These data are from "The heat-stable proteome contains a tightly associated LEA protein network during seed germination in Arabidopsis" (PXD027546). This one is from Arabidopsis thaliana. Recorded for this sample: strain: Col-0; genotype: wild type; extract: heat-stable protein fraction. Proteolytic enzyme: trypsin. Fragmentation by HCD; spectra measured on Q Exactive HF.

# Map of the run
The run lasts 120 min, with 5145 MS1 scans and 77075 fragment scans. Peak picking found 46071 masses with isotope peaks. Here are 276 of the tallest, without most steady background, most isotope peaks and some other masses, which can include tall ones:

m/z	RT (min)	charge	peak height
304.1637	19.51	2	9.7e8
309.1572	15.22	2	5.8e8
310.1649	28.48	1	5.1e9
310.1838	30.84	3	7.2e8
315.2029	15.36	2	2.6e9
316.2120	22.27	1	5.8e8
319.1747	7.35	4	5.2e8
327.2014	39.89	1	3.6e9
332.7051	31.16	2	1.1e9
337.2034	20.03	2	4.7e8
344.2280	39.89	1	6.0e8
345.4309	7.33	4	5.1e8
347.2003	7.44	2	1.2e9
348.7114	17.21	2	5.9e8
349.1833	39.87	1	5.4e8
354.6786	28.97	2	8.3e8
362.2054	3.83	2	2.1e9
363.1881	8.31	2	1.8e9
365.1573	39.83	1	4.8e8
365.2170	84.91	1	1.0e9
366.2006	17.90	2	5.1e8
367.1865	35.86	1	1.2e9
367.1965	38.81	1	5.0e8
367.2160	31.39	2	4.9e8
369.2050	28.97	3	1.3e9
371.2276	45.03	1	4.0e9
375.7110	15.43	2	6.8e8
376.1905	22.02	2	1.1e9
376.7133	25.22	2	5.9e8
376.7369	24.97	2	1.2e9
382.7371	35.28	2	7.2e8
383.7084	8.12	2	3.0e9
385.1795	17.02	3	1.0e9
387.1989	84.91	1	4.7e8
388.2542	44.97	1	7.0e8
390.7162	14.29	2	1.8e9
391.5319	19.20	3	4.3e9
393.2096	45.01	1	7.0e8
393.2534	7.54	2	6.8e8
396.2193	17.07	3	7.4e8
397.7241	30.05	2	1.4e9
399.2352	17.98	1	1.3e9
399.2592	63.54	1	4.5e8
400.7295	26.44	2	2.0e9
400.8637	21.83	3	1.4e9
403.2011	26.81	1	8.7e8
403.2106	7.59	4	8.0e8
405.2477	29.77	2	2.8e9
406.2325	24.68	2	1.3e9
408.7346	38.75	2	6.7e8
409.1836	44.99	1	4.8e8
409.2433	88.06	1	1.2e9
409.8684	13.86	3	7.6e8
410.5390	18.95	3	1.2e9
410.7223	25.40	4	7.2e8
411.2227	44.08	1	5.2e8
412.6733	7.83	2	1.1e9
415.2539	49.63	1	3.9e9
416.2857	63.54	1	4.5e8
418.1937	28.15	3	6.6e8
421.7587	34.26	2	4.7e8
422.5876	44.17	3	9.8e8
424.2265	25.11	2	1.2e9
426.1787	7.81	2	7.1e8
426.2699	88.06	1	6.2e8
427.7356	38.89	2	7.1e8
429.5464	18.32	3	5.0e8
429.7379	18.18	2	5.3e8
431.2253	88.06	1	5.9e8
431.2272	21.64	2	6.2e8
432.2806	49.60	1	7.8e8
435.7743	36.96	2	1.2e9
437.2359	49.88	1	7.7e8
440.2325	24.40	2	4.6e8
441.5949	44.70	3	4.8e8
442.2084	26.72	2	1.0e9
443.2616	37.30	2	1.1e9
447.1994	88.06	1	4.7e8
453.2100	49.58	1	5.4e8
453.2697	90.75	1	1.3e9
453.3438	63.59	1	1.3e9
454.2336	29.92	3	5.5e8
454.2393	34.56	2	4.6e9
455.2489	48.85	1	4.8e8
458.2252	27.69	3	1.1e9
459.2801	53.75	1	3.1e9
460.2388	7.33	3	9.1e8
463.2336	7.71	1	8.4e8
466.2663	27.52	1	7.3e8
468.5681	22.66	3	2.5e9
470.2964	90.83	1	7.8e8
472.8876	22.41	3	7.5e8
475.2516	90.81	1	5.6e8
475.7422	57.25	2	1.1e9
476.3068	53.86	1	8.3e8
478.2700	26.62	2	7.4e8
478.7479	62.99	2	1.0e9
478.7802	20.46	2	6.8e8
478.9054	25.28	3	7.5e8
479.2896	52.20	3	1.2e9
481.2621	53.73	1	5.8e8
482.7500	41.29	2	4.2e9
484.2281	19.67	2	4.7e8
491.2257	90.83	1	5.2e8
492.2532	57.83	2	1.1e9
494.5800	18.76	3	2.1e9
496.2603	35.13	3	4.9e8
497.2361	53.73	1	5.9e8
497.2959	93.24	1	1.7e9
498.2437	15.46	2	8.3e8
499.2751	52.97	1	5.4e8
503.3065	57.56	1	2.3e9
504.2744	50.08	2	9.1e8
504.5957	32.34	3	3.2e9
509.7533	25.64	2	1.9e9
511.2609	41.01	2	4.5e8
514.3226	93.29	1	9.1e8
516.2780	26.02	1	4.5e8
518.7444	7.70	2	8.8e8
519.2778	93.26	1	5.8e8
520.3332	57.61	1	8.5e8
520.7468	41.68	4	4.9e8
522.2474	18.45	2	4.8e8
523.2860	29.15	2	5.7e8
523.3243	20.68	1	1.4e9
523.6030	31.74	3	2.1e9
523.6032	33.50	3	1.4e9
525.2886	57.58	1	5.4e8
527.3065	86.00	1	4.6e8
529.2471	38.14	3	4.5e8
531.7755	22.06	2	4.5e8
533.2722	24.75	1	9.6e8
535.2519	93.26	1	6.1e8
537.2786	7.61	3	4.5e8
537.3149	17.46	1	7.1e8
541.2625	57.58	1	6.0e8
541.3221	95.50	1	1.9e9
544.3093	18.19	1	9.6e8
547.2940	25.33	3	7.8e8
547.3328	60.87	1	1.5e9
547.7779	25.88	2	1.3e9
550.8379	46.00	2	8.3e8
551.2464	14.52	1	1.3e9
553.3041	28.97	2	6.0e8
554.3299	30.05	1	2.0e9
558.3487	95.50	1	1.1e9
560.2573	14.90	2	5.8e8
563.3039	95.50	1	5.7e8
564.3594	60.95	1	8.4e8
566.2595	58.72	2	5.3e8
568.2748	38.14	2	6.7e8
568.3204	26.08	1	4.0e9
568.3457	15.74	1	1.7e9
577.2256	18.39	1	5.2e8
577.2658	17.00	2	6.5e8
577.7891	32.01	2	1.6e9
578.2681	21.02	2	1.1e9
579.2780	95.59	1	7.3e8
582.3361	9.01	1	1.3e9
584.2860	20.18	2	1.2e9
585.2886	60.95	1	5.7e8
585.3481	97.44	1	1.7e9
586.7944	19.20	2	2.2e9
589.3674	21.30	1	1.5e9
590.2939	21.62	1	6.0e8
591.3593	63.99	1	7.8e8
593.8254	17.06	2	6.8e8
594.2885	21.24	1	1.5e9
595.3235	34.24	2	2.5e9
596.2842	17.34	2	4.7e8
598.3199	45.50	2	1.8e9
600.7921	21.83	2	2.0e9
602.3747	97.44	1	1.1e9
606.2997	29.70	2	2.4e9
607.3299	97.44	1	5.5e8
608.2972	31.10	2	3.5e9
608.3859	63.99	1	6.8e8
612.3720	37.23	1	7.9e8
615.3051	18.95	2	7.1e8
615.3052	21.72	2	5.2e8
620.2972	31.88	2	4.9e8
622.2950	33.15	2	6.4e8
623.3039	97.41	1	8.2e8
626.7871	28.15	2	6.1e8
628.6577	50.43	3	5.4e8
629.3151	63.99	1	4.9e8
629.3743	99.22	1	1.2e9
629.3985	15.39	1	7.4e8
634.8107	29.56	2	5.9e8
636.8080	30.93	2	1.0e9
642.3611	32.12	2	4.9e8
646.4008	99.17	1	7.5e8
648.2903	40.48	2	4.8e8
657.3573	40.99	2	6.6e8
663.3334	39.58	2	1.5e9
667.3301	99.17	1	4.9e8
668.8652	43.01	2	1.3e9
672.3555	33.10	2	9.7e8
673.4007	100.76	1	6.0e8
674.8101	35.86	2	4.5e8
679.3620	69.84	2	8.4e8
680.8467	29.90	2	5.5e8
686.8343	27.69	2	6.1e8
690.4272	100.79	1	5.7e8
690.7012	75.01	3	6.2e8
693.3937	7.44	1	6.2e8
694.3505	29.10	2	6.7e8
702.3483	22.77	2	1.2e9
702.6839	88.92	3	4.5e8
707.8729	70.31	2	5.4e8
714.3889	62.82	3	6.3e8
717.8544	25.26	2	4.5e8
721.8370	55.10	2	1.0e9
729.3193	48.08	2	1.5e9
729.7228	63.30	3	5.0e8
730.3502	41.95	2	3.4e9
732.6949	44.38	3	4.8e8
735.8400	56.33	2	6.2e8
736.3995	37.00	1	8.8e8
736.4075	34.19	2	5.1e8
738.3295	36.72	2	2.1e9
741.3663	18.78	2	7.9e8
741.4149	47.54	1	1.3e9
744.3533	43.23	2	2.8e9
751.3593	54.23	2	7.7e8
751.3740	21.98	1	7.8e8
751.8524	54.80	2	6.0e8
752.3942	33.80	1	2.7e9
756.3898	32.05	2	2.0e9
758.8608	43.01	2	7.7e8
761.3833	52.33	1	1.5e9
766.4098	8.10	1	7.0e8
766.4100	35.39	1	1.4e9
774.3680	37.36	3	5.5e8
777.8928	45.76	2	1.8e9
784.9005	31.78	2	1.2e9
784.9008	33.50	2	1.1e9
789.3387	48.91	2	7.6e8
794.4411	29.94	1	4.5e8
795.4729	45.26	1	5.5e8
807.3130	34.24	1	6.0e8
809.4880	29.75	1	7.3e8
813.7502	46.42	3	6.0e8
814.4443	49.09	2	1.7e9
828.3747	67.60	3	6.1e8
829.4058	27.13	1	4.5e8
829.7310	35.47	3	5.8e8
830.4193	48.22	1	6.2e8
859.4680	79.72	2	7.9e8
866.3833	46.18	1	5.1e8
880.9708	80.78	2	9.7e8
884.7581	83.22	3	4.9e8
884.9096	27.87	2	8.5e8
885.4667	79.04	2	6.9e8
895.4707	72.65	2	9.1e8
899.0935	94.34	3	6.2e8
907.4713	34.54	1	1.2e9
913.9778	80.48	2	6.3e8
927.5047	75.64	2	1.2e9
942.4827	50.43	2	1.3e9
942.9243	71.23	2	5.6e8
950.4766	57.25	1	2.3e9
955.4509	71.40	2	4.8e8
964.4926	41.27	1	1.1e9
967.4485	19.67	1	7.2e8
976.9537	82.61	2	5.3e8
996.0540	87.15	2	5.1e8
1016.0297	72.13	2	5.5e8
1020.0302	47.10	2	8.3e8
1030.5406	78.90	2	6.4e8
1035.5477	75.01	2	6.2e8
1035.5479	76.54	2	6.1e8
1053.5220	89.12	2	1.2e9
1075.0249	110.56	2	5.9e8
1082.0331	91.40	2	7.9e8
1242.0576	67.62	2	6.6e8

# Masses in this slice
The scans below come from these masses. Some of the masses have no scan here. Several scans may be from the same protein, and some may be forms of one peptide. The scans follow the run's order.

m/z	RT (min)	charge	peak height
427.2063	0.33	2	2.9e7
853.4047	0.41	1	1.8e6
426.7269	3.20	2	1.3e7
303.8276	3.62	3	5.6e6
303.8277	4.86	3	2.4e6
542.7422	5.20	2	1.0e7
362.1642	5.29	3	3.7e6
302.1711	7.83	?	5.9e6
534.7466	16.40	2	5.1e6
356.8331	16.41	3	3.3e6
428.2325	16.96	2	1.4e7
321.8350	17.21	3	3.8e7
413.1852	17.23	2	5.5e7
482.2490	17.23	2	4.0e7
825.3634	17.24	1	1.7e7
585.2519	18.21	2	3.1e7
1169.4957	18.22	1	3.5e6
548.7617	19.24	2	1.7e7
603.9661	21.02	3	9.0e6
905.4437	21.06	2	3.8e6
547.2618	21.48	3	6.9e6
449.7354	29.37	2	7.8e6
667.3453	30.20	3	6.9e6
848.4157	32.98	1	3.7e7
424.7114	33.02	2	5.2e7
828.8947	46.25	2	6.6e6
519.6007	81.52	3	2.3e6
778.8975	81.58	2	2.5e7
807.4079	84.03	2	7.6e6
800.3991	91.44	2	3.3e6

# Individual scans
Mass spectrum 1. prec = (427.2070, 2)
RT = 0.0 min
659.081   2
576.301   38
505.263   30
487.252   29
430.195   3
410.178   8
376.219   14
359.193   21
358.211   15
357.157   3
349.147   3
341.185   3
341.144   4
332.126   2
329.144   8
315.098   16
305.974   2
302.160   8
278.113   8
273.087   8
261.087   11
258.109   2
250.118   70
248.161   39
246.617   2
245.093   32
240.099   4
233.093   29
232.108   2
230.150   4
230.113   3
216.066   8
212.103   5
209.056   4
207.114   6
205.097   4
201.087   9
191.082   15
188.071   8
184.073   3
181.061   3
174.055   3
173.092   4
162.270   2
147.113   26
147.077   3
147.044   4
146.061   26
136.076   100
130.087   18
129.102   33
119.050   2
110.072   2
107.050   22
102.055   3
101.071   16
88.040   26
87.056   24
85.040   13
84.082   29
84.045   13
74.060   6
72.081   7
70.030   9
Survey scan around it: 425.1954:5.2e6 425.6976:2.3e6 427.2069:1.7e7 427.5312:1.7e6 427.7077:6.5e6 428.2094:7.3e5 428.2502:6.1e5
Annotated peaks: 147.113 (y1 +K), 248.161 (y2 +T), 376.219 (y3 +Q), 505.263 (y4 +E), 576.301 (y5 +A), 278.113 (b2 +NY), 349.147 (b3 +A), 129.102 (y1-H2O), 130.087 (y1-NH3), 230.150 (y2-H2O), 358.211 (y3-H2O), 359.193 (y3-NH3), 487.252 (y4-H2O), 261.087 (b2-NH3), 332.126 (b3-NH3), 87.056 (a1), 250.118 (a2), 173.092 (internal AE-CO), 201.087 (internal AE), 212.103 (internal QT-H2O), 230.113 (internal QT), 240.099 (internal EQ-H2O), 258.109 (internal EQ), 329.144 (internal AEQ), 430.195 (internal AEQT), 74.060 (imm(T)), 84.045 (imm(E-H2O)), 84.082 (imm(K-NH3)), 101.071 (imm(Q)), 102.055 (imm(E)), 136.076 (imm(Y))
Best hit: NYAEQTK
Probability correct: 98%
Other possibilities: none

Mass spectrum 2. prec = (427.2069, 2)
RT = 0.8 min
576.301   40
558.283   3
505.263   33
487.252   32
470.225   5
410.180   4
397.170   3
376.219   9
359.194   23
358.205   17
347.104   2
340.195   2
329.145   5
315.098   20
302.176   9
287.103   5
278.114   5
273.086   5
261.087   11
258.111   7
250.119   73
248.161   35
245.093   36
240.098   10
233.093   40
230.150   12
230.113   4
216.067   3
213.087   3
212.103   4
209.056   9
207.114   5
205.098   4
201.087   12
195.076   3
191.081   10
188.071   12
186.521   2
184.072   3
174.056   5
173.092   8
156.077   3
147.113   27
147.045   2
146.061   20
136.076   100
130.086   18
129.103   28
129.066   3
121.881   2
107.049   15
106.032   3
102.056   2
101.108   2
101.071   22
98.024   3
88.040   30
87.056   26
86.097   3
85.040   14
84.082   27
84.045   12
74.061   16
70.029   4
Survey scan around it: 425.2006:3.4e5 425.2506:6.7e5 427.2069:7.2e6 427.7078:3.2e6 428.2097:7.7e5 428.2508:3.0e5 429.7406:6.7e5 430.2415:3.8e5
The same precursor as scan 1. Shared peaks include that scan's b2, y1, y2, y3, y4 and y5.
Annotated peaks: 147.113 (y1 +K), 248.161 (y2 +T), 376.219 (y3 +Q), 505.263 (y4 +E), 576.301 (y5 +A), 278.114 (b2 +NY), 129.103 (y1-H2O), 130.086 (y1-NH3), 230.150 (y2-H2O), 358.205 (y3-H2O), 359.194 (y3-NH3), 487.252 (y4-H2O), 261.087 (b2-NH3), 87.056 (a1), 250.119 (a2), 173.092 (internal AE-CO), 201.087 (internal AE), 212.103 (internal QT-H2O), 230.113 (internal QT), 240.098 (internal EQ-H2O), 258.111 (internal EQ), 329.145 (internal AEQ), 74.061 (imm(T)), 84.045 (imm(E-H2O)), 84.082 (imm(K-NH3)), 101.071 (imm(Q)), 101.108 (imm(K)), 102.056 (imm(E)), 136.076 (imm(Y))
Best hit: NYAEQTK
Probability correct: 98%
Other possibilities: none

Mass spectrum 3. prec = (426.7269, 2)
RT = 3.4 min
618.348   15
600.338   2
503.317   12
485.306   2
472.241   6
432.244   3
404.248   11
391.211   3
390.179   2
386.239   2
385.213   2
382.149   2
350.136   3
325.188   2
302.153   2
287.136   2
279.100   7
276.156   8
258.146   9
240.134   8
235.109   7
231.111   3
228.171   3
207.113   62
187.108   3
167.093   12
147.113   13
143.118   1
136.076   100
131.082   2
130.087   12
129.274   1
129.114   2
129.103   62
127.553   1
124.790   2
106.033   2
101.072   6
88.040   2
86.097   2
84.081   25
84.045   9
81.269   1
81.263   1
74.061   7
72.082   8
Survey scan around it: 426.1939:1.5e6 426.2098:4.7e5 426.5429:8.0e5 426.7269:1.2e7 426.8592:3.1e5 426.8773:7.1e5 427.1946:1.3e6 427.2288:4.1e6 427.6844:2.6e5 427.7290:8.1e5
Annotated peaks: 147.113 (y1 +K), 276.156 (y2 +E), 404.248 (y3 +K), 503.317 (y4 +V), 618.348 (y5 +D), 391.211 (y6²⁺ +Y), 235.109 (b2 +AY), 350.136 (b3 +D), 129.103 (y1-H2O), 130.087 (y1-NH3), 258.146 (y2-H2O), 386.239 (y3-H2O), 485.306 (y4-H2O), 600.338 (y5-H2O), 207.113 (a2), 228.171 (internal VK), 279.100 (internal YD), 472.241 (internal DVKE), 72.082 (imm(V)), 84.045 (imm(E-H2O)), 84.081 (imm(K-NH3)), 88.040 (imm(D)), 136.076 (imm(Y))
Best hit: AYDVKEK
Probability correct: 95%
Other possibilities: none

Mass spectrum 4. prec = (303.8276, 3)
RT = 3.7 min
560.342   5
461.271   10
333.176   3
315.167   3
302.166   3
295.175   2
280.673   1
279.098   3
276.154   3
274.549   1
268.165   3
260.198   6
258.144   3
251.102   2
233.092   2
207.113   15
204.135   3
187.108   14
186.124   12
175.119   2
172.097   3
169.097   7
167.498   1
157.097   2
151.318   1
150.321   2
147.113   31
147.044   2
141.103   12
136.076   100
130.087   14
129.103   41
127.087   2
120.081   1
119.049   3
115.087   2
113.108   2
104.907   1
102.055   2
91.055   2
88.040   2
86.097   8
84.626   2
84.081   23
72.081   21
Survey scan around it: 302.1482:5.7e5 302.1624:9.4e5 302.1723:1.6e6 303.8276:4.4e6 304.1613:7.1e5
Annotated peaks: 147.113 (y1 +K), 333.176 (y2 +E[Carbamidomethyl]), 461.271 (y3 +K), 560.342 (y4 +V), 280.673 (y4²⁺), 129.103 (y1-H2O), 130.087 (y1-NH3), 315.167 (y2-H2O), 207.113 (a2), 251.102 (internal YD-CO), 279.098 (internal YD), 72.081 (imm(V)), 84.081 (imm(K-NH3)), 88.040 (imm(D)), 136.076 (imm(Y))
Best hit: AYDVKE[Carbamidomethyl]K
Probability correct: 35%
Other possibilities: AYDVK[Carbamidomethyl]EK, 30%
The peaks do not settle the modification site.

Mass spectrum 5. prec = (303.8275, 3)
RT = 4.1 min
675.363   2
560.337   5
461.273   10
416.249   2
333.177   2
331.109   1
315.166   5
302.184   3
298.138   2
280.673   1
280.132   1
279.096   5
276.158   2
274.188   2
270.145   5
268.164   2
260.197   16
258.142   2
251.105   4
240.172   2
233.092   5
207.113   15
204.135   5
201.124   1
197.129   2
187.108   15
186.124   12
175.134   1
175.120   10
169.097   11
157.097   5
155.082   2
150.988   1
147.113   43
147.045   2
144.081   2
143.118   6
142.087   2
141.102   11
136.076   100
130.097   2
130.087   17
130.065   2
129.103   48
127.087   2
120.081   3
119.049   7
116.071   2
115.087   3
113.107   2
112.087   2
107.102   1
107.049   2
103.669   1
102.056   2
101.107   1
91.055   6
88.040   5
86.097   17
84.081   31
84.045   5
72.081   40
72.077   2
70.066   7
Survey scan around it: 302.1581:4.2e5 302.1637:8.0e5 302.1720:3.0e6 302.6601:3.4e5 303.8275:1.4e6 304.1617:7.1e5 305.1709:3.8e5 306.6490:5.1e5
Relative to scan 3, this peptide measures about 57.02 Da heavier. Shared peaks include that scan's y1. Moved by the same mass: that scan's y2 to 333.177, y3 to 461.273, y4 to 560.337, y5 to 675.363.
Annotated peaks: 147.113 (y1 +K), 333.177 (y2 +E[Carbamidomethyl]), 461.273 (y3 +K), 560.337 (y4 +V), 280.673 (y4²⁺), 675.363 (y5 +D), 129.103 (y1-H2O), 130.087 (y1-NH3), 315.166 (y2-H2O), 207.113 (a2), 279.096 (internal YD), 72.081 (imm(V)), 84.081 (imm(K-NH3)), 88.040 (imm(D)), 101.107 (imm(K)), 136.076 (imm(Y))
Best hit: AYDVKE[Carbamidomethyl]K
Probability correct: 65%
Other possibilities: none

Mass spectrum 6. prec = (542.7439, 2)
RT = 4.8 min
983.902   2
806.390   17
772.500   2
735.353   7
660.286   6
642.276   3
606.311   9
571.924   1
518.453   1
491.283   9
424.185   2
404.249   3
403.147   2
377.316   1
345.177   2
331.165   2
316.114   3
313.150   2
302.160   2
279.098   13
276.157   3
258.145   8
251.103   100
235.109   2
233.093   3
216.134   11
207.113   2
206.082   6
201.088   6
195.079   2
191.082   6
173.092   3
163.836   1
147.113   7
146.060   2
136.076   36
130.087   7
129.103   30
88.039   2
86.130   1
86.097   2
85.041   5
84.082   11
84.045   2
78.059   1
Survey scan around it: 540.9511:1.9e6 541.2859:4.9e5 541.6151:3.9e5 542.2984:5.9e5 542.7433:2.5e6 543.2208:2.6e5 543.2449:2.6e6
Annotated peaks: 147.113 (y1 +K), 276.157 (y2 +E), 404.249 (y3 +K), 491.283 (y4 +S), 606.311 (y5 +D), 735.353 (y6 +E), 806.390 (y7 +A), 279.098 (b2 +DY), 129.103 (y1-H2O), 130.087 (y1-NH3), 258.145 (y2-H2O), 88.039 (a1), 251.103 (a2), 173.092 (internal AE-CO), 201.088 (internal AE), 207.113 (internal YA-CO), 216.134 (internal SK), 235.109 (internal YA), 316.114 (internal AED), 345.177 (internal SKE), 403.147 (internal AEDS), 84.045 (imm(E-H2O)), 84.082 (imm(K-NH3)), 136.076 (imm(Y))
Best hit: DYAEDSKEK
Probability correct: 99%
Other possibilities: none

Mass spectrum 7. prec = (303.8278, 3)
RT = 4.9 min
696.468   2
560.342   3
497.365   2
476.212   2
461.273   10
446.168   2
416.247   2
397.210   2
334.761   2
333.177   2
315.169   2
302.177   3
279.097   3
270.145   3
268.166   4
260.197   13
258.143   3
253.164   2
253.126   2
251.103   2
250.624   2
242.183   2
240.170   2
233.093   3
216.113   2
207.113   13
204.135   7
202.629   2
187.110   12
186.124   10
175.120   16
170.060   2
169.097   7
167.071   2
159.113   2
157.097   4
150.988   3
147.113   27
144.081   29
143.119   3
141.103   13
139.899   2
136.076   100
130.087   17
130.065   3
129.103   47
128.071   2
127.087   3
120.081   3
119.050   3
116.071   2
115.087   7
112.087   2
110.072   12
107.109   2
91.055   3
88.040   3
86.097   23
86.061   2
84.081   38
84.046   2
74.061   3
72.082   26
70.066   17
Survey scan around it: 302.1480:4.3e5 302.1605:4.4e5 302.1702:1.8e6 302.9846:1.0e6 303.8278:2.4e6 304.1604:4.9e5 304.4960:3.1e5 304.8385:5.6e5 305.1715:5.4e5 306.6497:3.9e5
Annotated peaks: 147.113 (y1 +K), 74.061 (y1²⁺), 333.177 (y2 +E[Carbamidomethyl]), 461.273 (y3 +K), 560.342 (y4 +V), 129.103 (y1-H2O), 130.087 (y1-NH3), 315.169 (y2-H2O), 207.113 (a2), 72.082 (imm(V)), 84.081 (imm(K-NH3)), 88.040 (imm(D)), 136.076 (imm(Y))
Best hit: AYDVKE[Carbamidomethyl]K
Probability correct: 45%
Other possibilities: none

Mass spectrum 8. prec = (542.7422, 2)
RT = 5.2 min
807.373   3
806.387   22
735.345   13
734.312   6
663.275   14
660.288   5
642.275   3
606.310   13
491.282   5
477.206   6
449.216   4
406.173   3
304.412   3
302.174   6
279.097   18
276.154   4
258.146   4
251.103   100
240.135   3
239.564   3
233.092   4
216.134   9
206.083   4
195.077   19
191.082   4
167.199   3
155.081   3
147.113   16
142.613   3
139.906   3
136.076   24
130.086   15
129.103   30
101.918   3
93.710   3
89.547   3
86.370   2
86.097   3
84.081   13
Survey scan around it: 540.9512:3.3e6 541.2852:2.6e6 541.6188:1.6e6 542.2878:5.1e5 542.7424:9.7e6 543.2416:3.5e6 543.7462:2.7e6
Same precursor as scan 6 and at about the same time. Shared peaks include that scan's b2, y1, y2, y4, y5, y6 and y7.
Annotated peaks: 147.113 (y1 +K), 276.154 (y2 +E), 491.282 (y4 +SK), 606.310 (y5 +D), 735.345 (y6 +E), 806.387 (y7 +A), 279.097 (b2 +DY), 129.103 (y1-H2O), 130.086 (y1-NH3), 258.146 (y2-H2O), 251.103 (a2), 216.134 (internal SK), 84.081 (imm(K-NH3)), 136.076 (imm(Y))
Best hit: DYAEDSKEK
Probability correct: 99%
Other possibilities: none

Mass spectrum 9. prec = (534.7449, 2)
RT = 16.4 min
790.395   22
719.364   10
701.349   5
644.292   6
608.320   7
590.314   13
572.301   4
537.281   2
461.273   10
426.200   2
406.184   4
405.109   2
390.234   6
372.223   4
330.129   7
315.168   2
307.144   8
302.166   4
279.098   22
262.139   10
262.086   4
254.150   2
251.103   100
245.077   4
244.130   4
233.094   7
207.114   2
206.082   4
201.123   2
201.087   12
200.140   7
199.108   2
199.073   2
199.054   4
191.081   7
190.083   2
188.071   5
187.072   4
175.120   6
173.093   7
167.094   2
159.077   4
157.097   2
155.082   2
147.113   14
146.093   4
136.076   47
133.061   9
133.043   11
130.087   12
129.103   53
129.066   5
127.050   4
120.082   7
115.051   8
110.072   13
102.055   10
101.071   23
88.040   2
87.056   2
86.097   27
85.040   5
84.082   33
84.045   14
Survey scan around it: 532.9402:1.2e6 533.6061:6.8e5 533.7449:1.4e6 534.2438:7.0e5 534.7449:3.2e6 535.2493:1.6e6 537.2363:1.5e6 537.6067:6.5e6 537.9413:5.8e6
Annotated peaks: 147.113 (y1 +K), 262.139 (y2 +D), 390.234 (y3 +K), 461.273 (y4 +A), 590.314 (y5 +E), 719.364 (y6 +E), 790.395 (y7 +A), 279.098 (b2 +DY), 129.103 (y1-H2O), 130.087 (y1-NH3), 244.130 (y2-H2O), 372.223 (y3-H2O), 572.301 (y5-H2O), 701.349 (y6-H2O), 88.040 (a1), 251.103 (a2), 173.093 (internal AE-CO), 200.140 (internal AK), 201.087 (internal AE), 315.168 (internal AKD), 330.129 (internal AEE), 84.045 (imm(E-H2O)), 84.082 (imm(K-NH3)), 102.055 (imm(E)), 136.076 (imm(Y))
Best hit: DYAEEAKDK
Probability correct: 99%
Other possibilities: none

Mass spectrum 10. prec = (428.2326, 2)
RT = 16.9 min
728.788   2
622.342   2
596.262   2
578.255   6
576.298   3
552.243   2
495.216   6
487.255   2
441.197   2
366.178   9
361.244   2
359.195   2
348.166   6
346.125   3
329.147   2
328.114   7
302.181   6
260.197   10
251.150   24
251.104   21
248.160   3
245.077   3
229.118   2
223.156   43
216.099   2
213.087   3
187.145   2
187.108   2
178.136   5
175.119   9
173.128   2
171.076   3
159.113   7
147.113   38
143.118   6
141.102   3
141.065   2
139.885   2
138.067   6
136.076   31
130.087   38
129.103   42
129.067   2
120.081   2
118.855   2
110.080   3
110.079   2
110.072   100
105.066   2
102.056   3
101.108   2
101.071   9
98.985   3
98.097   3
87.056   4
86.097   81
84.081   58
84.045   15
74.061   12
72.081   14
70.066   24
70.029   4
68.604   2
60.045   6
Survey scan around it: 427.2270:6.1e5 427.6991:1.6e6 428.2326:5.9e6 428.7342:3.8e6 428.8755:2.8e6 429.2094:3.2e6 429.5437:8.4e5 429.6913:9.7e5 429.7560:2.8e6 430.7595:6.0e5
Annotated peaks: 147.113 (y1 +K), 260.197 (y2 +L), 361.244 (y3 +T), 251.150 (b2 +HI), 366.178 (b3 +D), 495.216 (b4 +E), 596.262 (b5 +T), 129.103 (y1-H2O), 130.087 (y1-NH3), 348.166 (b3-H2O), 578.255 (b5-H2O), 223.156 (a2), 229.118 (internal ID), 245.077 (internal DE), 328.114 (internal DET-H2O), 346.125 (internal DET), 74.061 (imm(T)), 84.045 (imm(E-H2O)), 84.081 (imm(K-NH3)), 86.097 (imm(L/I)), 101.108 (imm(K)), 102.056 (imm(E)), 110.072 (imm(H))
Best hit: HIDETLK
Probability correct: 95%
Other possibilities: none

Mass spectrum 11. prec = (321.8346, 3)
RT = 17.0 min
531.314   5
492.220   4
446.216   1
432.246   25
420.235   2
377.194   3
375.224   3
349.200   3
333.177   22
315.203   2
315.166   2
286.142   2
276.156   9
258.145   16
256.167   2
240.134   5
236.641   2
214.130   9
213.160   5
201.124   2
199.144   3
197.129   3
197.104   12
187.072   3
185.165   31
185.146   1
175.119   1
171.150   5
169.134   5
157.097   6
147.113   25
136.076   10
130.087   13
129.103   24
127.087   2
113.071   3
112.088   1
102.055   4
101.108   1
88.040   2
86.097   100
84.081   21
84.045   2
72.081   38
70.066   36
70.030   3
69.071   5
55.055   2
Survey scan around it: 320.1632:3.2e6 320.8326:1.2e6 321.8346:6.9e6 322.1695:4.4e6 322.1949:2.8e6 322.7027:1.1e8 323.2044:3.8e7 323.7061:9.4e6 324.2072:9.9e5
Annotated peaks: 147.113 (y1 +K), 276.156 (y2 +E), 375.224 (y3 +V), 236.641 (y4²⁺ +P), 214.130 (b2 +GR), 377.194 (b3 +Y), 492.220 (b4 +D), 129.103 (y1-H2O), 130.087 (y1-NH3), 258.145 (y2-H2O), 197.104 (b2-NH3), 349.200 (a3), 70.066 (imm(P)), 72.081 (imm(V)), 84.045 (imm(E-H2O)), 84.081 (imm(K-NH3)), 88.040 (imm(D)), 101.108 (imm(K)), 102.055 (imm(E)), 112.088 (imm(R-NH3)), 136.076 (imm(Y))
Best hit: GRYDPVEK
Probability correct: 99%
Other possibilities: none

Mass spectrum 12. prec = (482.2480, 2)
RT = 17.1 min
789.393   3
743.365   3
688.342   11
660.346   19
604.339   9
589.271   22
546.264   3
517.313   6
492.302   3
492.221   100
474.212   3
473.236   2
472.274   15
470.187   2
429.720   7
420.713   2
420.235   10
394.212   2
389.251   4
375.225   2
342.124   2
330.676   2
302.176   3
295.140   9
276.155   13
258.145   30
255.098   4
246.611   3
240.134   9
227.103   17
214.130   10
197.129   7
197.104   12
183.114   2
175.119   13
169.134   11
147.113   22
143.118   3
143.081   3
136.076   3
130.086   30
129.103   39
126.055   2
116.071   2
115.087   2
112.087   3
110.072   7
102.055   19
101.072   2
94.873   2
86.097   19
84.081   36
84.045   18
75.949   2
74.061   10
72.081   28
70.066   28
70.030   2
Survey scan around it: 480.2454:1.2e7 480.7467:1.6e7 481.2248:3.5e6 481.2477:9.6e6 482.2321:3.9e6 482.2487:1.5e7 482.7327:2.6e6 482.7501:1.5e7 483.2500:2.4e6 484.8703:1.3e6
Same neutral mass as scan 11, at another charge and at about the same time. Shared peaks include scan 11's b2, b4, y1, y2 and y3.
Annotated peaks: 147.113 (y1 +K), 276.155 (y2 +E), 375.225 (y3 +V), 472.274 (y4 +P), 214.130 (b2 +GR), 492.221 (b4 +YD), 246.611 (b4²⁺), 589.271 (b5 +P), 295.140 (b5²⁺), 688.342 (b6 +V), 129.103 (y1-H2O), 130.086 (y1-NH3), 258.145 (y2-H2O), 197.104 (b2-NH3), 474.212 (b4-H2O), 660.346 (a6), 473.236 (precursor-H2O²⁺), 169.134 (internal PV-CO), 197.129 (internal PV), 70.066 (imm(P)), 72.081 (imm(V)), 84.045 (imm(E-H2O)), 84.081 (imm(K-NH3)), 102.055 (imm(E)), 112.087 (imm(R-NH3)), 136.076 (imm(Y))
Best hit: GRYDPVEK
Probability correct: 98%
Other possibilities: none

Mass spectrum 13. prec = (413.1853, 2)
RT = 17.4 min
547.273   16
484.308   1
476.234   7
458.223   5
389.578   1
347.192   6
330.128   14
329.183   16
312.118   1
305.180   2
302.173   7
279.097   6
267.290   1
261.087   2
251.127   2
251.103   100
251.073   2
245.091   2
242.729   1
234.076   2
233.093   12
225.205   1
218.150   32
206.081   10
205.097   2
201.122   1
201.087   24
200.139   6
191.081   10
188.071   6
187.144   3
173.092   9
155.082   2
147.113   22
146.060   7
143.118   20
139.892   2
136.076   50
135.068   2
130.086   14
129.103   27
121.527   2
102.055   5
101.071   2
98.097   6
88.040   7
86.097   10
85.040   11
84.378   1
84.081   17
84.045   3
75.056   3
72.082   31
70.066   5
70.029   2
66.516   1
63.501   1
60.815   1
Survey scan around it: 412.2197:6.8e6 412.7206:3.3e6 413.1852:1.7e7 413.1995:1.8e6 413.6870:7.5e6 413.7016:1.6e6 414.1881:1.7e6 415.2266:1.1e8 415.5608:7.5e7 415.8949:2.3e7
Relative to scan 9, this peptide measures about 243.12 Da lighter. Recurring here: that scan's b2 and y1. Shifted by that mass: that scan's y4 to 218.150 (y2 here), y5 to 347.192 (y3 here), y6 to 476.234 (y4 here), y7 to 547.273 (y5 here).
Annotated peaks: 147.113 (y1 +K), 218.150 (y2 +A), 347.192 (y3 +E), 476.234 (y4 +E), 547.273 (y5 +A), 279.097 (b2 +DY), 129.103 (y1-H2O), 130.086 (y1-NH3), 200.139 (y2-H2O), 201.122 (y2-NH3), 329.183 (y3-H2O), 458.223 (y4-H2O), 261.087 (b2-H2O), 88.040 (a1), 251.103 (a2), 173.092 (internal AE-CO), 201.087 (internal AE), 312.118 (internal AEE-H2O), 330.128 (internal AEE), 84.045 (imm(E-H2O)), 84.081 (imm(K-NH3)), 102.055 (imm(E)), 136.076 (imm(Y))
Best hit: DYAEEAK
Probability correct: 85%
Other possibilities: none

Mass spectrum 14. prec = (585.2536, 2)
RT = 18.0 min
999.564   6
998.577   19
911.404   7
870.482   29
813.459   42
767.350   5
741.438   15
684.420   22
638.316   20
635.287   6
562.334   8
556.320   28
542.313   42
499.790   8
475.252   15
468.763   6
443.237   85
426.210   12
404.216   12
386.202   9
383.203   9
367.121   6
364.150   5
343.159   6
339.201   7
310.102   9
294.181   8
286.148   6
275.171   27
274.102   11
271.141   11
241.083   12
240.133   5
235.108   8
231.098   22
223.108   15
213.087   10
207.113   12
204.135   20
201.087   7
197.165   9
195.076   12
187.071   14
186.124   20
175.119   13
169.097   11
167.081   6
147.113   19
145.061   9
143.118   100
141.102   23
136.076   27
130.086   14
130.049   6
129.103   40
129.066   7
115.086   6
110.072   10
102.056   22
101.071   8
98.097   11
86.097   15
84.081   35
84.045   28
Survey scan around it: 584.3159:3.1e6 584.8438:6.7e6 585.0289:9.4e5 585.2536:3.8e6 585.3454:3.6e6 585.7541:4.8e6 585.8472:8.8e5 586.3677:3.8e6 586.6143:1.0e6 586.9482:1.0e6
Annotated peaks: 147.113 (y1 +K), 204.135 (y2 +G), 275.171 (y3 +A), 404.216 (y4 +E), 475.252 (y5 +A), 638.316 (y6 +Y), 911.404 (y9 +SGE), 129.103 (y1-H2O), 130.086 (y1-NH3), 186.124 (y2-H2O), 386.202 (y4-H2O), 241.083 (b2-H2O), 102.056 (a1), 231.098 (a2), 274.102 (internal ESG), 364.150 (internal EYA), 84.045 (imm(E-H2O)), 84.081 (imm(K-NH3)), 136.076 (imm(Y))
Best hit: EESGEYAEAGK
Probability correct: 99%
Other possibilities: none

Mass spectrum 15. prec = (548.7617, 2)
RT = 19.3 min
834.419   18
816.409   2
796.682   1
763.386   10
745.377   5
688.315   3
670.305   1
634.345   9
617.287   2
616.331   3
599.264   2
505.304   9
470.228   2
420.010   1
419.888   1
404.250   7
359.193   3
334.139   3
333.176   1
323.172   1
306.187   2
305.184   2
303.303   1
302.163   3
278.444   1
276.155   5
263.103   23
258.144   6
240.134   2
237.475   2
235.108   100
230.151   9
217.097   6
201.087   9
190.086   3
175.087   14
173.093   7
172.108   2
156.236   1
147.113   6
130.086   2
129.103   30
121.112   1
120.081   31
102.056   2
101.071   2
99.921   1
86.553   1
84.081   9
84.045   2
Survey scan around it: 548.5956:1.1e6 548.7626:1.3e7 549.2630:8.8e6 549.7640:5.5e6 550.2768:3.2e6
Annotated peaks: 147.113 (y1 +K), 276.155 (y2 +E), 404.250 (y3 +K), 505.304 (y4 +T), 634.345 (y5 +E), 763.386 (y6 +E), 834.419 (y7 +A), 263.103 (b2 +DF), 334.139 (b3 +A), 129.103 (y1-H2O), 130.086 (y1-NH3), 258.144 (y2-H2O), 616.331 (y5-H2O), 745.377 (y6-H2O), 816.409 (y7-H2O), 235.108 (a2), 173.093 (internal AE-CO), 201.087 (internal AE), 230.151 (internal TK), 359.193 (internal ETK), 84.045 (imm(E-H2O)), 84.081 (imm(K-NH3)), 102.056 (imm(E)), 120.081 (imm(F))
Best hit: DFAEETKEK
Probability correct: 99%
Other possibilities: none

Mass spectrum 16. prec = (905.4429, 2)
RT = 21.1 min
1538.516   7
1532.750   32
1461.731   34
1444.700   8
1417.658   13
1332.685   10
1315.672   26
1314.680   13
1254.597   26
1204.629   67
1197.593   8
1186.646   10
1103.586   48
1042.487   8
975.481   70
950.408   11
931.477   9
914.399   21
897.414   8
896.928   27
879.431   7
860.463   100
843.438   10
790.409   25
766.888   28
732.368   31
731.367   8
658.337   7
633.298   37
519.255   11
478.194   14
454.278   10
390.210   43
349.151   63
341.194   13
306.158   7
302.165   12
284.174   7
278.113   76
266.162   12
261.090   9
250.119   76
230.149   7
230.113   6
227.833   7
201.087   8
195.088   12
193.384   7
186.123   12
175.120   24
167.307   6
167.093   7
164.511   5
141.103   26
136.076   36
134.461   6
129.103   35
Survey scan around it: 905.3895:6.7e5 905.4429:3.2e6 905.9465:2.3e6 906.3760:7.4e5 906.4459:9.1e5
Relative to scan 1, this peptide measures about 956.47 Da heavier. The peaks in common include scan 1's b2 and b3. Moved by the same mass: scan 1's y1 to 1103.586 (y10 here), y2 to 1204.629 (y11 here), y3 to 1332.685 (y12 here), y4 to 1461.731 (y13 here), y5 to 1532.750 (y14 here).
Annotated peaks: 175.120 (y1 +R), 390.210 (y4 +GAS), 519.255 (y5 +E), 633.298 (y6 +N), 732.368 (y7 +V), 860.463 (y8 +K), 975.481 (y9 +D), 1103.586 (y10 +K), 1204.629 (y11 +T), 1332.685 (y12 +Q), 1461.731 (y13 +E), 731.367 (y13²⁺), 1532.750 (y14 +A), 766.888 (y14²⁺), 278.113 (b2 +NY), 349.151 (b3 +A), 478.194 (b4 +E), 950.408 (b8), 843.438 (y8-NH3), 1314.680 (y12-H2O), 1315.672 (y12-NH3), 658.337 (y12-NH3²⁺), 1444.700 (y13-NH3), 261.090 (b2-NH3), 250.119 (a2), 896.928 (precursor-NH3²⁺), 201.087 (internal AE), 230.113 (internal QT), 230.149 (internal TK), 136.076 (imm(Y))
Best hit: NYAEQTKDKVNEGASR
Probability correct: 99%
Other possibilities: none

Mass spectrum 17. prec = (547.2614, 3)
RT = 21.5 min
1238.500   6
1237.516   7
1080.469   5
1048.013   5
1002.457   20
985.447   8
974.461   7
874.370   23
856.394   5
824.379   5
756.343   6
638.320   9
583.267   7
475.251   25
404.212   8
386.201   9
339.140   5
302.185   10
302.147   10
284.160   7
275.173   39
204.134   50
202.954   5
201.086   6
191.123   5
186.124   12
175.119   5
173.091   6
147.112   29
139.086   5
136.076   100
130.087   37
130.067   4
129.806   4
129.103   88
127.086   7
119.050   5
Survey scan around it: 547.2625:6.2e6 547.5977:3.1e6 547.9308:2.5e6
Compared with scan 14, this peptide measures about 470.27 Da heavier. Recurring here: scan 14's y1, y2, y3, y4, y5 and y6.
Annotated peaks: 147.112 (y1 +K), 204.134 (y2 +G), 275.173 (y3 +A), 404.212 (y4 +E), 475.251 (y5 +A), 638.320 (y6 +Y), 824.379 (y8 +GE), 756.343 (y13²⁺), 1002.457 (b8), 583.267 (b9²⁺ +Y), 129.103 (y1-H2O), 130.087 (y1-NH3), 186.124 (y2-H2O), 386.201 (y4-H2O), 856.394 (b7-NH3), 985.447 (b8-NH3), 173.091 (internal AE-CO), 201.086 (internal AE), 136.076 (imm(Y))
Best hit: KWREESGEYAEAGK
Probability correct: 99%
Other possibilities: none

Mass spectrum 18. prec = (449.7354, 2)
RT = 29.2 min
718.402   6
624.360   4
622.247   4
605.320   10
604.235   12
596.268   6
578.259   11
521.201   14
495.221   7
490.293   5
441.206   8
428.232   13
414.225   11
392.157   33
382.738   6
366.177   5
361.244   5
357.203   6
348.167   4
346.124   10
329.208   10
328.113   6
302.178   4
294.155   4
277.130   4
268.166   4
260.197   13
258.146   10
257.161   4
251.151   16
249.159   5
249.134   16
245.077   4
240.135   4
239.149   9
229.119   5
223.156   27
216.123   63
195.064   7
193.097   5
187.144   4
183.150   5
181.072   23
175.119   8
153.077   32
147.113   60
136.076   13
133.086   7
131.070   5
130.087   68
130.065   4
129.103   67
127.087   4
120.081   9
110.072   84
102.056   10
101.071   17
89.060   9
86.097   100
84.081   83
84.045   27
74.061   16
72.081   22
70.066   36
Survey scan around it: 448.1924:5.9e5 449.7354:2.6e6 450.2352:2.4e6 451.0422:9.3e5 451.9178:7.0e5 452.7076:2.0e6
Compared with scan 10, this peptide measures about 43.01 Da heavier. The peaks in common include that scan's y1, y2 and y3. Shifted by that mass: that scan's b2 to 294.155.
Annotated peaks: 147.113 (y1 +K), 260.197 (y2 +L), 361.244 (y3 +T), 490.293 (y4 +E), 605.320 (y5 +D), 718.402 (y6 +I), 181.072 (b1 +[Carbamyl]-H), 294.155 (b2 +I), 129.103 (y1-H2O), 130.087 (y1-NH3), 153.077 (a1), 328.113 (internal DET-H2O), 346.124 (internal DET), 74.061 (imm(T)), 84.045 (imm(E-H2O)), 84.081 (imm(K-NH3)), 86.097 (imm(L/I)), 102.056 (imm(E)), 110.072 (imm(H))
Best hit: [Carbamyl]-HIDETLK
Probability correct: 90%
Other possibilities: none

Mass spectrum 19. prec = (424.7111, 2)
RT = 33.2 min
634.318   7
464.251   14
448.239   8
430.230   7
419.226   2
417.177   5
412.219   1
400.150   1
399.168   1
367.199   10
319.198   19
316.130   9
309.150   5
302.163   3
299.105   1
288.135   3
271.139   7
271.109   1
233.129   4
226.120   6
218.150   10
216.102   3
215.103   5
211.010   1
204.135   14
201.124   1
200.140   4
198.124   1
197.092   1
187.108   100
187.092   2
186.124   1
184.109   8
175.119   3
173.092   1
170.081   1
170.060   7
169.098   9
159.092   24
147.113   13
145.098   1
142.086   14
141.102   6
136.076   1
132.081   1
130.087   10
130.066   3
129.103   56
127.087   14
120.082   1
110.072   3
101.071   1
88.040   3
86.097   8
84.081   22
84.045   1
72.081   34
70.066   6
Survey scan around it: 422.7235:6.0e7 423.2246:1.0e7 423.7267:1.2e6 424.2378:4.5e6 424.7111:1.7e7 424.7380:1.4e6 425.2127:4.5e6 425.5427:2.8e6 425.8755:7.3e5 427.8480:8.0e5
Annotated peaks: 147.113 (y1 +K), 218.150 (y2 +A), 319.198 (y3 +T), 448.239 (y4 +E), 634.318 (y5 +W), 367.199 (y6²⁺ +V), 215.103 (b2 +DV), 129.103 (y1-H2O), 130.087 (y1-NH3), 200.140 (y2-H2O), 201.124 (y2-NH3), 430.230 (y4-H2O), 309.150 (y5-NH3²⁺), 197.092 (b2-H2O), 88.040 (a1), 187.108 (a2), 145.098 (internal TA-CO), 173.092 (internal TA), 288.135 (internal WE-CO), 316.130 (internal WE), 399.168 (internal WET-H2O), 417.177 (internal WET), 72.081 (imm(V)), 84.045 (imm(E-H2O)), 84.081 (imm(K-NH3)), 159.092 (imm(W))
Best hit: DVWETAK
Probability correct: 99%
Other possibilities: none

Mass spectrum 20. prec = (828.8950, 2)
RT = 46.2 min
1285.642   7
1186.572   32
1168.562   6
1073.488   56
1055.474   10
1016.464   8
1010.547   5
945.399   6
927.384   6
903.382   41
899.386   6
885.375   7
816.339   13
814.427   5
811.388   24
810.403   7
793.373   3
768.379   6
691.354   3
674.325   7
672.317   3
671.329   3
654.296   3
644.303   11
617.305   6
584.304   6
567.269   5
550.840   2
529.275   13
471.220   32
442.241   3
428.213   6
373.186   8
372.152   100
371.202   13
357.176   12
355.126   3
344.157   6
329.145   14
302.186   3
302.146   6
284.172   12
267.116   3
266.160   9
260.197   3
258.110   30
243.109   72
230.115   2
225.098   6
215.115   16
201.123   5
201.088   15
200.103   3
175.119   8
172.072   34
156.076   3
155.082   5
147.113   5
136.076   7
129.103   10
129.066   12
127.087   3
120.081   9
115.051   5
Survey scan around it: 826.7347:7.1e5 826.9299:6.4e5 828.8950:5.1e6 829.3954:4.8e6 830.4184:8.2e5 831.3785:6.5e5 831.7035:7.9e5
Annotated peaks: 147.113 (y1 +K), 284.172 (y2 +H), 371.202 (y3 +S), 442.241 (y4 +A), 529.275 (y5 +S), 644.303 (y6 +D), 903.382 (y9 +SGD), 1016.464 (y10 +I), 1073.488 (y11 +G), 1186.572 (y12 +I), 1285.642 (y13 +V), 115.051 (b1 +[Carbamyl]-A), 172.072 (b2 +G), 243.109 (b3 +A), 372.152 (b4 +E), 471.220 (b5 +V), 584.304 (b6 +I), 129.103 (y1-H2O), 266.160 (y2-H2O), 885.375 (y9-H2O), 1055.474 (y11-H2O), 1168.562 (y12-H2O), 225.098 (b3-H2O), 215.115 (a3), 344.157 (a4), 129.066 (internal GA), 201.088 (internal AE), 201.123 (internal IS), 258.110 (internal GAE), 357.176 (internal GAEV)
Best hit: [Carbamyl]-AGAEVIGISGDDSASHK
Probability correct: 85%
Other possibilities: none

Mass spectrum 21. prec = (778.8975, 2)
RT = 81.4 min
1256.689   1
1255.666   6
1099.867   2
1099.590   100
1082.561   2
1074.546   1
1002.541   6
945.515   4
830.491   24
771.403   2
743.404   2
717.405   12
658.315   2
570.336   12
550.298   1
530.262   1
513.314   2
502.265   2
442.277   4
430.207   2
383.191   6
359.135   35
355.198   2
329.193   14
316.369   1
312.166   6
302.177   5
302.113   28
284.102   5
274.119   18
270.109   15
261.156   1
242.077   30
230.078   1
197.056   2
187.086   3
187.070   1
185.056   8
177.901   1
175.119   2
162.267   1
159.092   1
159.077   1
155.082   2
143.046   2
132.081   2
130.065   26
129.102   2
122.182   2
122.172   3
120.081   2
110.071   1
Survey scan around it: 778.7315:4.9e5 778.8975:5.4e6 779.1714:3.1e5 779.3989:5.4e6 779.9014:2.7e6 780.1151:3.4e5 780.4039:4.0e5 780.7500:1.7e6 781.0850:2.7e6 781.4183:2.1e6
Annotated peaks: 175.119 (y1 +R), 329.193 (y3 +PG), 442.277 (y4 +L), 513.314 (y5 +A), 570.336 (y6 +G), 717.405 (y7 +F), 830.491 (y8 +L), 945.515 (y9 +D), 1002.541 (y10 +G), 1099.590 (y11 +P), 550.298 (y11²⁺), 302.113 (b2 +DW), 359.135 (b3 +G), 312.166 (y3-NH3), 1082.561 (y11-NH3), 284.102 (b2-H2O), 274.119 (a2), 155.082 (internal PG), 270.109 (internal PGD), 383.191 (internal PGDL), 530.262 (internal PGDLF), 120.081 (imm(F)), 159.092 (imm(W))
Best hit: DWGVPGDLFGALPGR
Probability correct: 99%
Other possibilities: none

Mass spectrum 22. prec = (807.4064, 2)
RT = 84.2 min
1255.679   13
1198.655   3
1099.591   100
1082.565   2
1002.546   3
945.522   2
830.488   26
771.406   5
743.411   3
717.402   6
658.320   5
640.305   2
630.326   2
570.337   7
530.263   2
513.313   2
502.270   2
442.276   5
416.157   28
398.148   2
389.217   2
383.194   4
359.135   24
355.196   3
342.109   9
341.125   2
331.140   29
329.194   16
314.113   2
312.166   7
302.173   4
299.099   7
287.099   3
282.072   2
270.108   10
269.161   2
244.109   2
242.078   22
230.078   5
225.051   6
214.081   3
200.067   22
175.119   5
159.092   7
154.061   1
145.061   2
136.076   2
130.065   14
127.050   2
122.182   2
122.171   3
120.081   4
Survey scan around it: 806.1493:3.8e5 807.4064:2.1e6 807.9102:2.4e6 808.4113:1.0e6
Annotated peaks: 175.119 (y1 +R), 329.194 (y3 +PG), 442.276 (y4 +L), 513.313 (y5 +A), 570.337 (y6 +G), 717.402 (y7 +F), 830.488 (y8 +L), 945.522 (y9 +D), 1002.546 (y10 +G), 1099.591 (y11 +P), 1198.655 (y12 +V), 1255.679 (y13 +G), 359.135 (b2 +[Carbamidomethyl]-DW), 416.157 (b3 +G), 312.166 (y3-NH3), 1082.565 (y11-NH3), 341.125 (b2-H2O), 398.148 (b3-H2O), 145.061 (a1), 331.140 (a2), 244.109 (internal WG), 270.108 (internal PGD), 383.194 (internal PGDL), 389.217 (internal LFGA), 530.263 (internal PGDLF), 120.081 (imm(F)), 159.092 (imm(W))
Best hit: [Carbamidomethyl]-DWGVPGDLFGALPGR
Probability correct: 35%
Other possibilities: D[Carbamidomethyl]WGVPGDLFGALPGR, 35%
The peaks do not settle the modification site.

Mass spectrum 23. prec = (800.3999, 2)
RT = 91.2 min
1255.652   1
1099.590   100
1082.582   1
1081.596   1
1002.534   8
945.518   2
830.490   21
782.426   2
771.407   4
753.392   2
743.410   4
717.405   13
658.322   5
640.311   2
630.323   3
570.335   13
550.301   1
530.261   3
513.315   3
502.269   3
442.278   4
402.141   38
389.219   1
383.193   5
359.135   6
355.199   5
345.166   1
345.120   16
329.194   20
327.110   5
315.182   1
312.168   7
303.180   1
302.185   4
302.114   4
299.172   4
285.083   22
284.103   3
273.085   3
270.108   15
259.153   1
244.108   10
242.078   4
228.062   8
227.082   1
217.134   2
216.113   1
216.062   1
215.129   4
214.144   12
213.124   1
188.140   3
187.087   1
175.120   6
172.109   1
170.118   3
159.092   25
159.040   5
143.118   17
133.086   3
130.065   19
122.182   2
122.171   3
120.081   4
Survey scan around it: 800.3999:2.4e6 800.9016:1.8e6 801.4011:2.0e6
Against scan 21, this peptide measures about 43.00 Da heavier. The peaks in common include scan 21's y5, y6, y7, y8, y9, y10, y11 and y11²⁺. Shifted by that mass: scan 21's b2 to 345.120, b3 to 402.141.
Annotated peaks: 175.120 (y1 +R), 329.194 (y3 +PG), 442.278 (y4 +L), 513.315 (y5 +A), 570.335 (y6 +G), 717.405 (y7 +F), 830.490 (y8 +L), 945.518 (y9 +D), 1002.534 (y10 +G), 1099.590 (y11 +P), 550.301 (y11²⁺), 159.040 (b1 +[Carbamyl]-D), 345.120 (b2 +W), 402.141 (b3 +G), 312.168 (y3-NH3), 327.110 (b2-H2O), 216.113 (internal WG-CO), 244.108 (internal WG), 270.108 (internal PGD), 383.193 (internal PGDL), 389.219 (internal LFGA), 530.261 (internal PGDLF), 120.081 (imm(F)), 159.092 (imm(W))
Best hit: [Carbamyl]-DWGVPGDLFGALPGR
Probability correct: 90%
Other possibilities: none

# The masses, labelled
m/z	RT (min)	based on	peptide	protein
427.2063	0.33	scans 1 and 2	NYAEQTK	Late embryogenesis abundant protein (LEA) family protein (A0A178UQA5)
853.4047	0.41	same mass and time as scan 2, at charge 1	NYAEQTK	Late embryogenesis abundant protein (LEA) family protein (A0A178UQA5)
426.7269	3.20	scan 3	AYDVKEK	Late embryogenesis abundant protein (LEA) family protein (A0A178UQA5)
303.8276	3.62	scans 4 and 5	AYDVKE[Carbamidomethyl]K (uncertain)	Late embryogenesis abundant protein (LEA) family protein (A0A178UQA5), if the peptide is right
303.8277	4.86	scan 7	AYDVKE[Carbamidomethyl]K (only a guess)	Late embryogenesis abundant protein (LEA) family protein (A0A178UQA5), if the peptide is right
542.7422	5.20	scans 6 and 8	DYAEDSKEK	Late embryogenesis abundant protein (LEA) family protein (A0A178UQA5)
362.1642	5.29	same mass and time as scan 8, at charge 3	DYAEDSKEK	Late embryogenesis abundant protein (LEA) family protein (A0A178UQA5)
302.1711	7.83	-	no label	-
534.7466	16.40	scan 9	DYAEEAKDK	Late embryogenesis abundant protein (LEA) family protein (A0A178UQA5)
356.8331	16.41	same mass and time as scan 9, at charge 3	DYAEEAKDK	Late embryogenesis abundant protein (LEA) family protein (A0A178UQA5)
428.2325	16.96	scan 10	HIDETLK	PRXQ
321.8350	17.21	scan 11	GRYDPVEK	Late embryogenesis abundant protein (LEA) family protein (A0A178UQA5)
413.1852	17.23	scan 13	DYAEEAK	Late embryogenesis abundant protein (LEA) family protein (A0A178UQA5)
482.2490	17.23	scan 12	GRYDPVEK	Late embryogenesis abundant protein (LEA) family protein (A0A178UQA5)
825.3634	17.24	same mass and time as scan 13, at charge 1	DYAEEAK	Late embryogenesis abundant protein (LEA) family protein (A0A178UQA5)
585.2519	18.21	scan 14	EESGEYAEAGK	Late embryogenesis abundant protein (LEA) family protein (A0A178UQA5)
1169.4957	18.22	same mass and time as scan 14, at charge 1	EESGEYAEAGK	Late embryogenesis abundant protein (LEA) family protein (A0A178UQA5)
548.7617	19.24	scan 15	DFAEETKEK	Late embryogenesis abundant protein (LEA) family protein (A0A178UQA5)
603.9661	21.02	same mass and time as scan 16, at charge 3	NYAEQTKDKVNEGASR	Late embryogenesis abundant protein (LEA) family protein (A0A178UQA5)
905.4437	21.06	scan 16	NYAEQTKDKVNEGASR	Late embryogenesis abundant protein (LEA) family protein (A0A178UQA5)
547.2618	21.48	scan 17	KWREESGEYAEAGK	Late embryogenesis abundant protein (LEA) family protein (A0A178UQA5)
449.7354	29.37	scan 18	[Carbamyl]-HIDETLK	PRXQ
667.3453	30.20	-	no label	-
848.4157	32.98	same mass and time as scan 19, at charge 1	DVWETAK	Late embryogenesis abundant protein (LEA) family protein (A0A178UQA5)
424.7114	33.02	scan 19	DVWETAK	Late embryogenesis abundant protein (LEA) family protein (A0A178UQA5)
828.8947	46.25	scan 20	[Carbamyl]-AGAEVIGISGDDSASHK	PRXQ
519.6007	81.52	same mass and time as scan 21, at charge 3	DWGVPGDLFGALPGR	PRXQ
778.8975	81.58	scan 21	DWGVPGDLFGALPGR	PRXQ
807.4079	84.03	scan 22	[Carbamidomethyl]-DWGVPGDLFGALPGR (only a guess)	PRXQ, if the peptide is right
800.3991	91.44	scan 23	[Carbamyl]-DWGVPGDLFGALPGR	PRXQ

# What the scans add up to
- Scans 1, 2, 3, 6, 8, 9, 11, 12, 13, 14, 15, 16, 17 and 19: 11 peptides of Late embryogenesis abundant protein (LEA) family protein (AXX17_At5g42430, A0A178UQA5). These scans cover residues 49-56, 70-83, 137-143, 146-154, 186-194, 226-241, 255-263 and 288-294 of its 342 residues. Scans 4, 5 and 7 may belong here too.
- Scans 10, 18, 20, 21 and 23: 3 peptides of Peroxiredoxin Q, chloroplastic (PRXQ, Q9LU86). These scans cover residues 128-144, 167-181 and 205-211 of its 216 residues. Scan 22 may belong here too.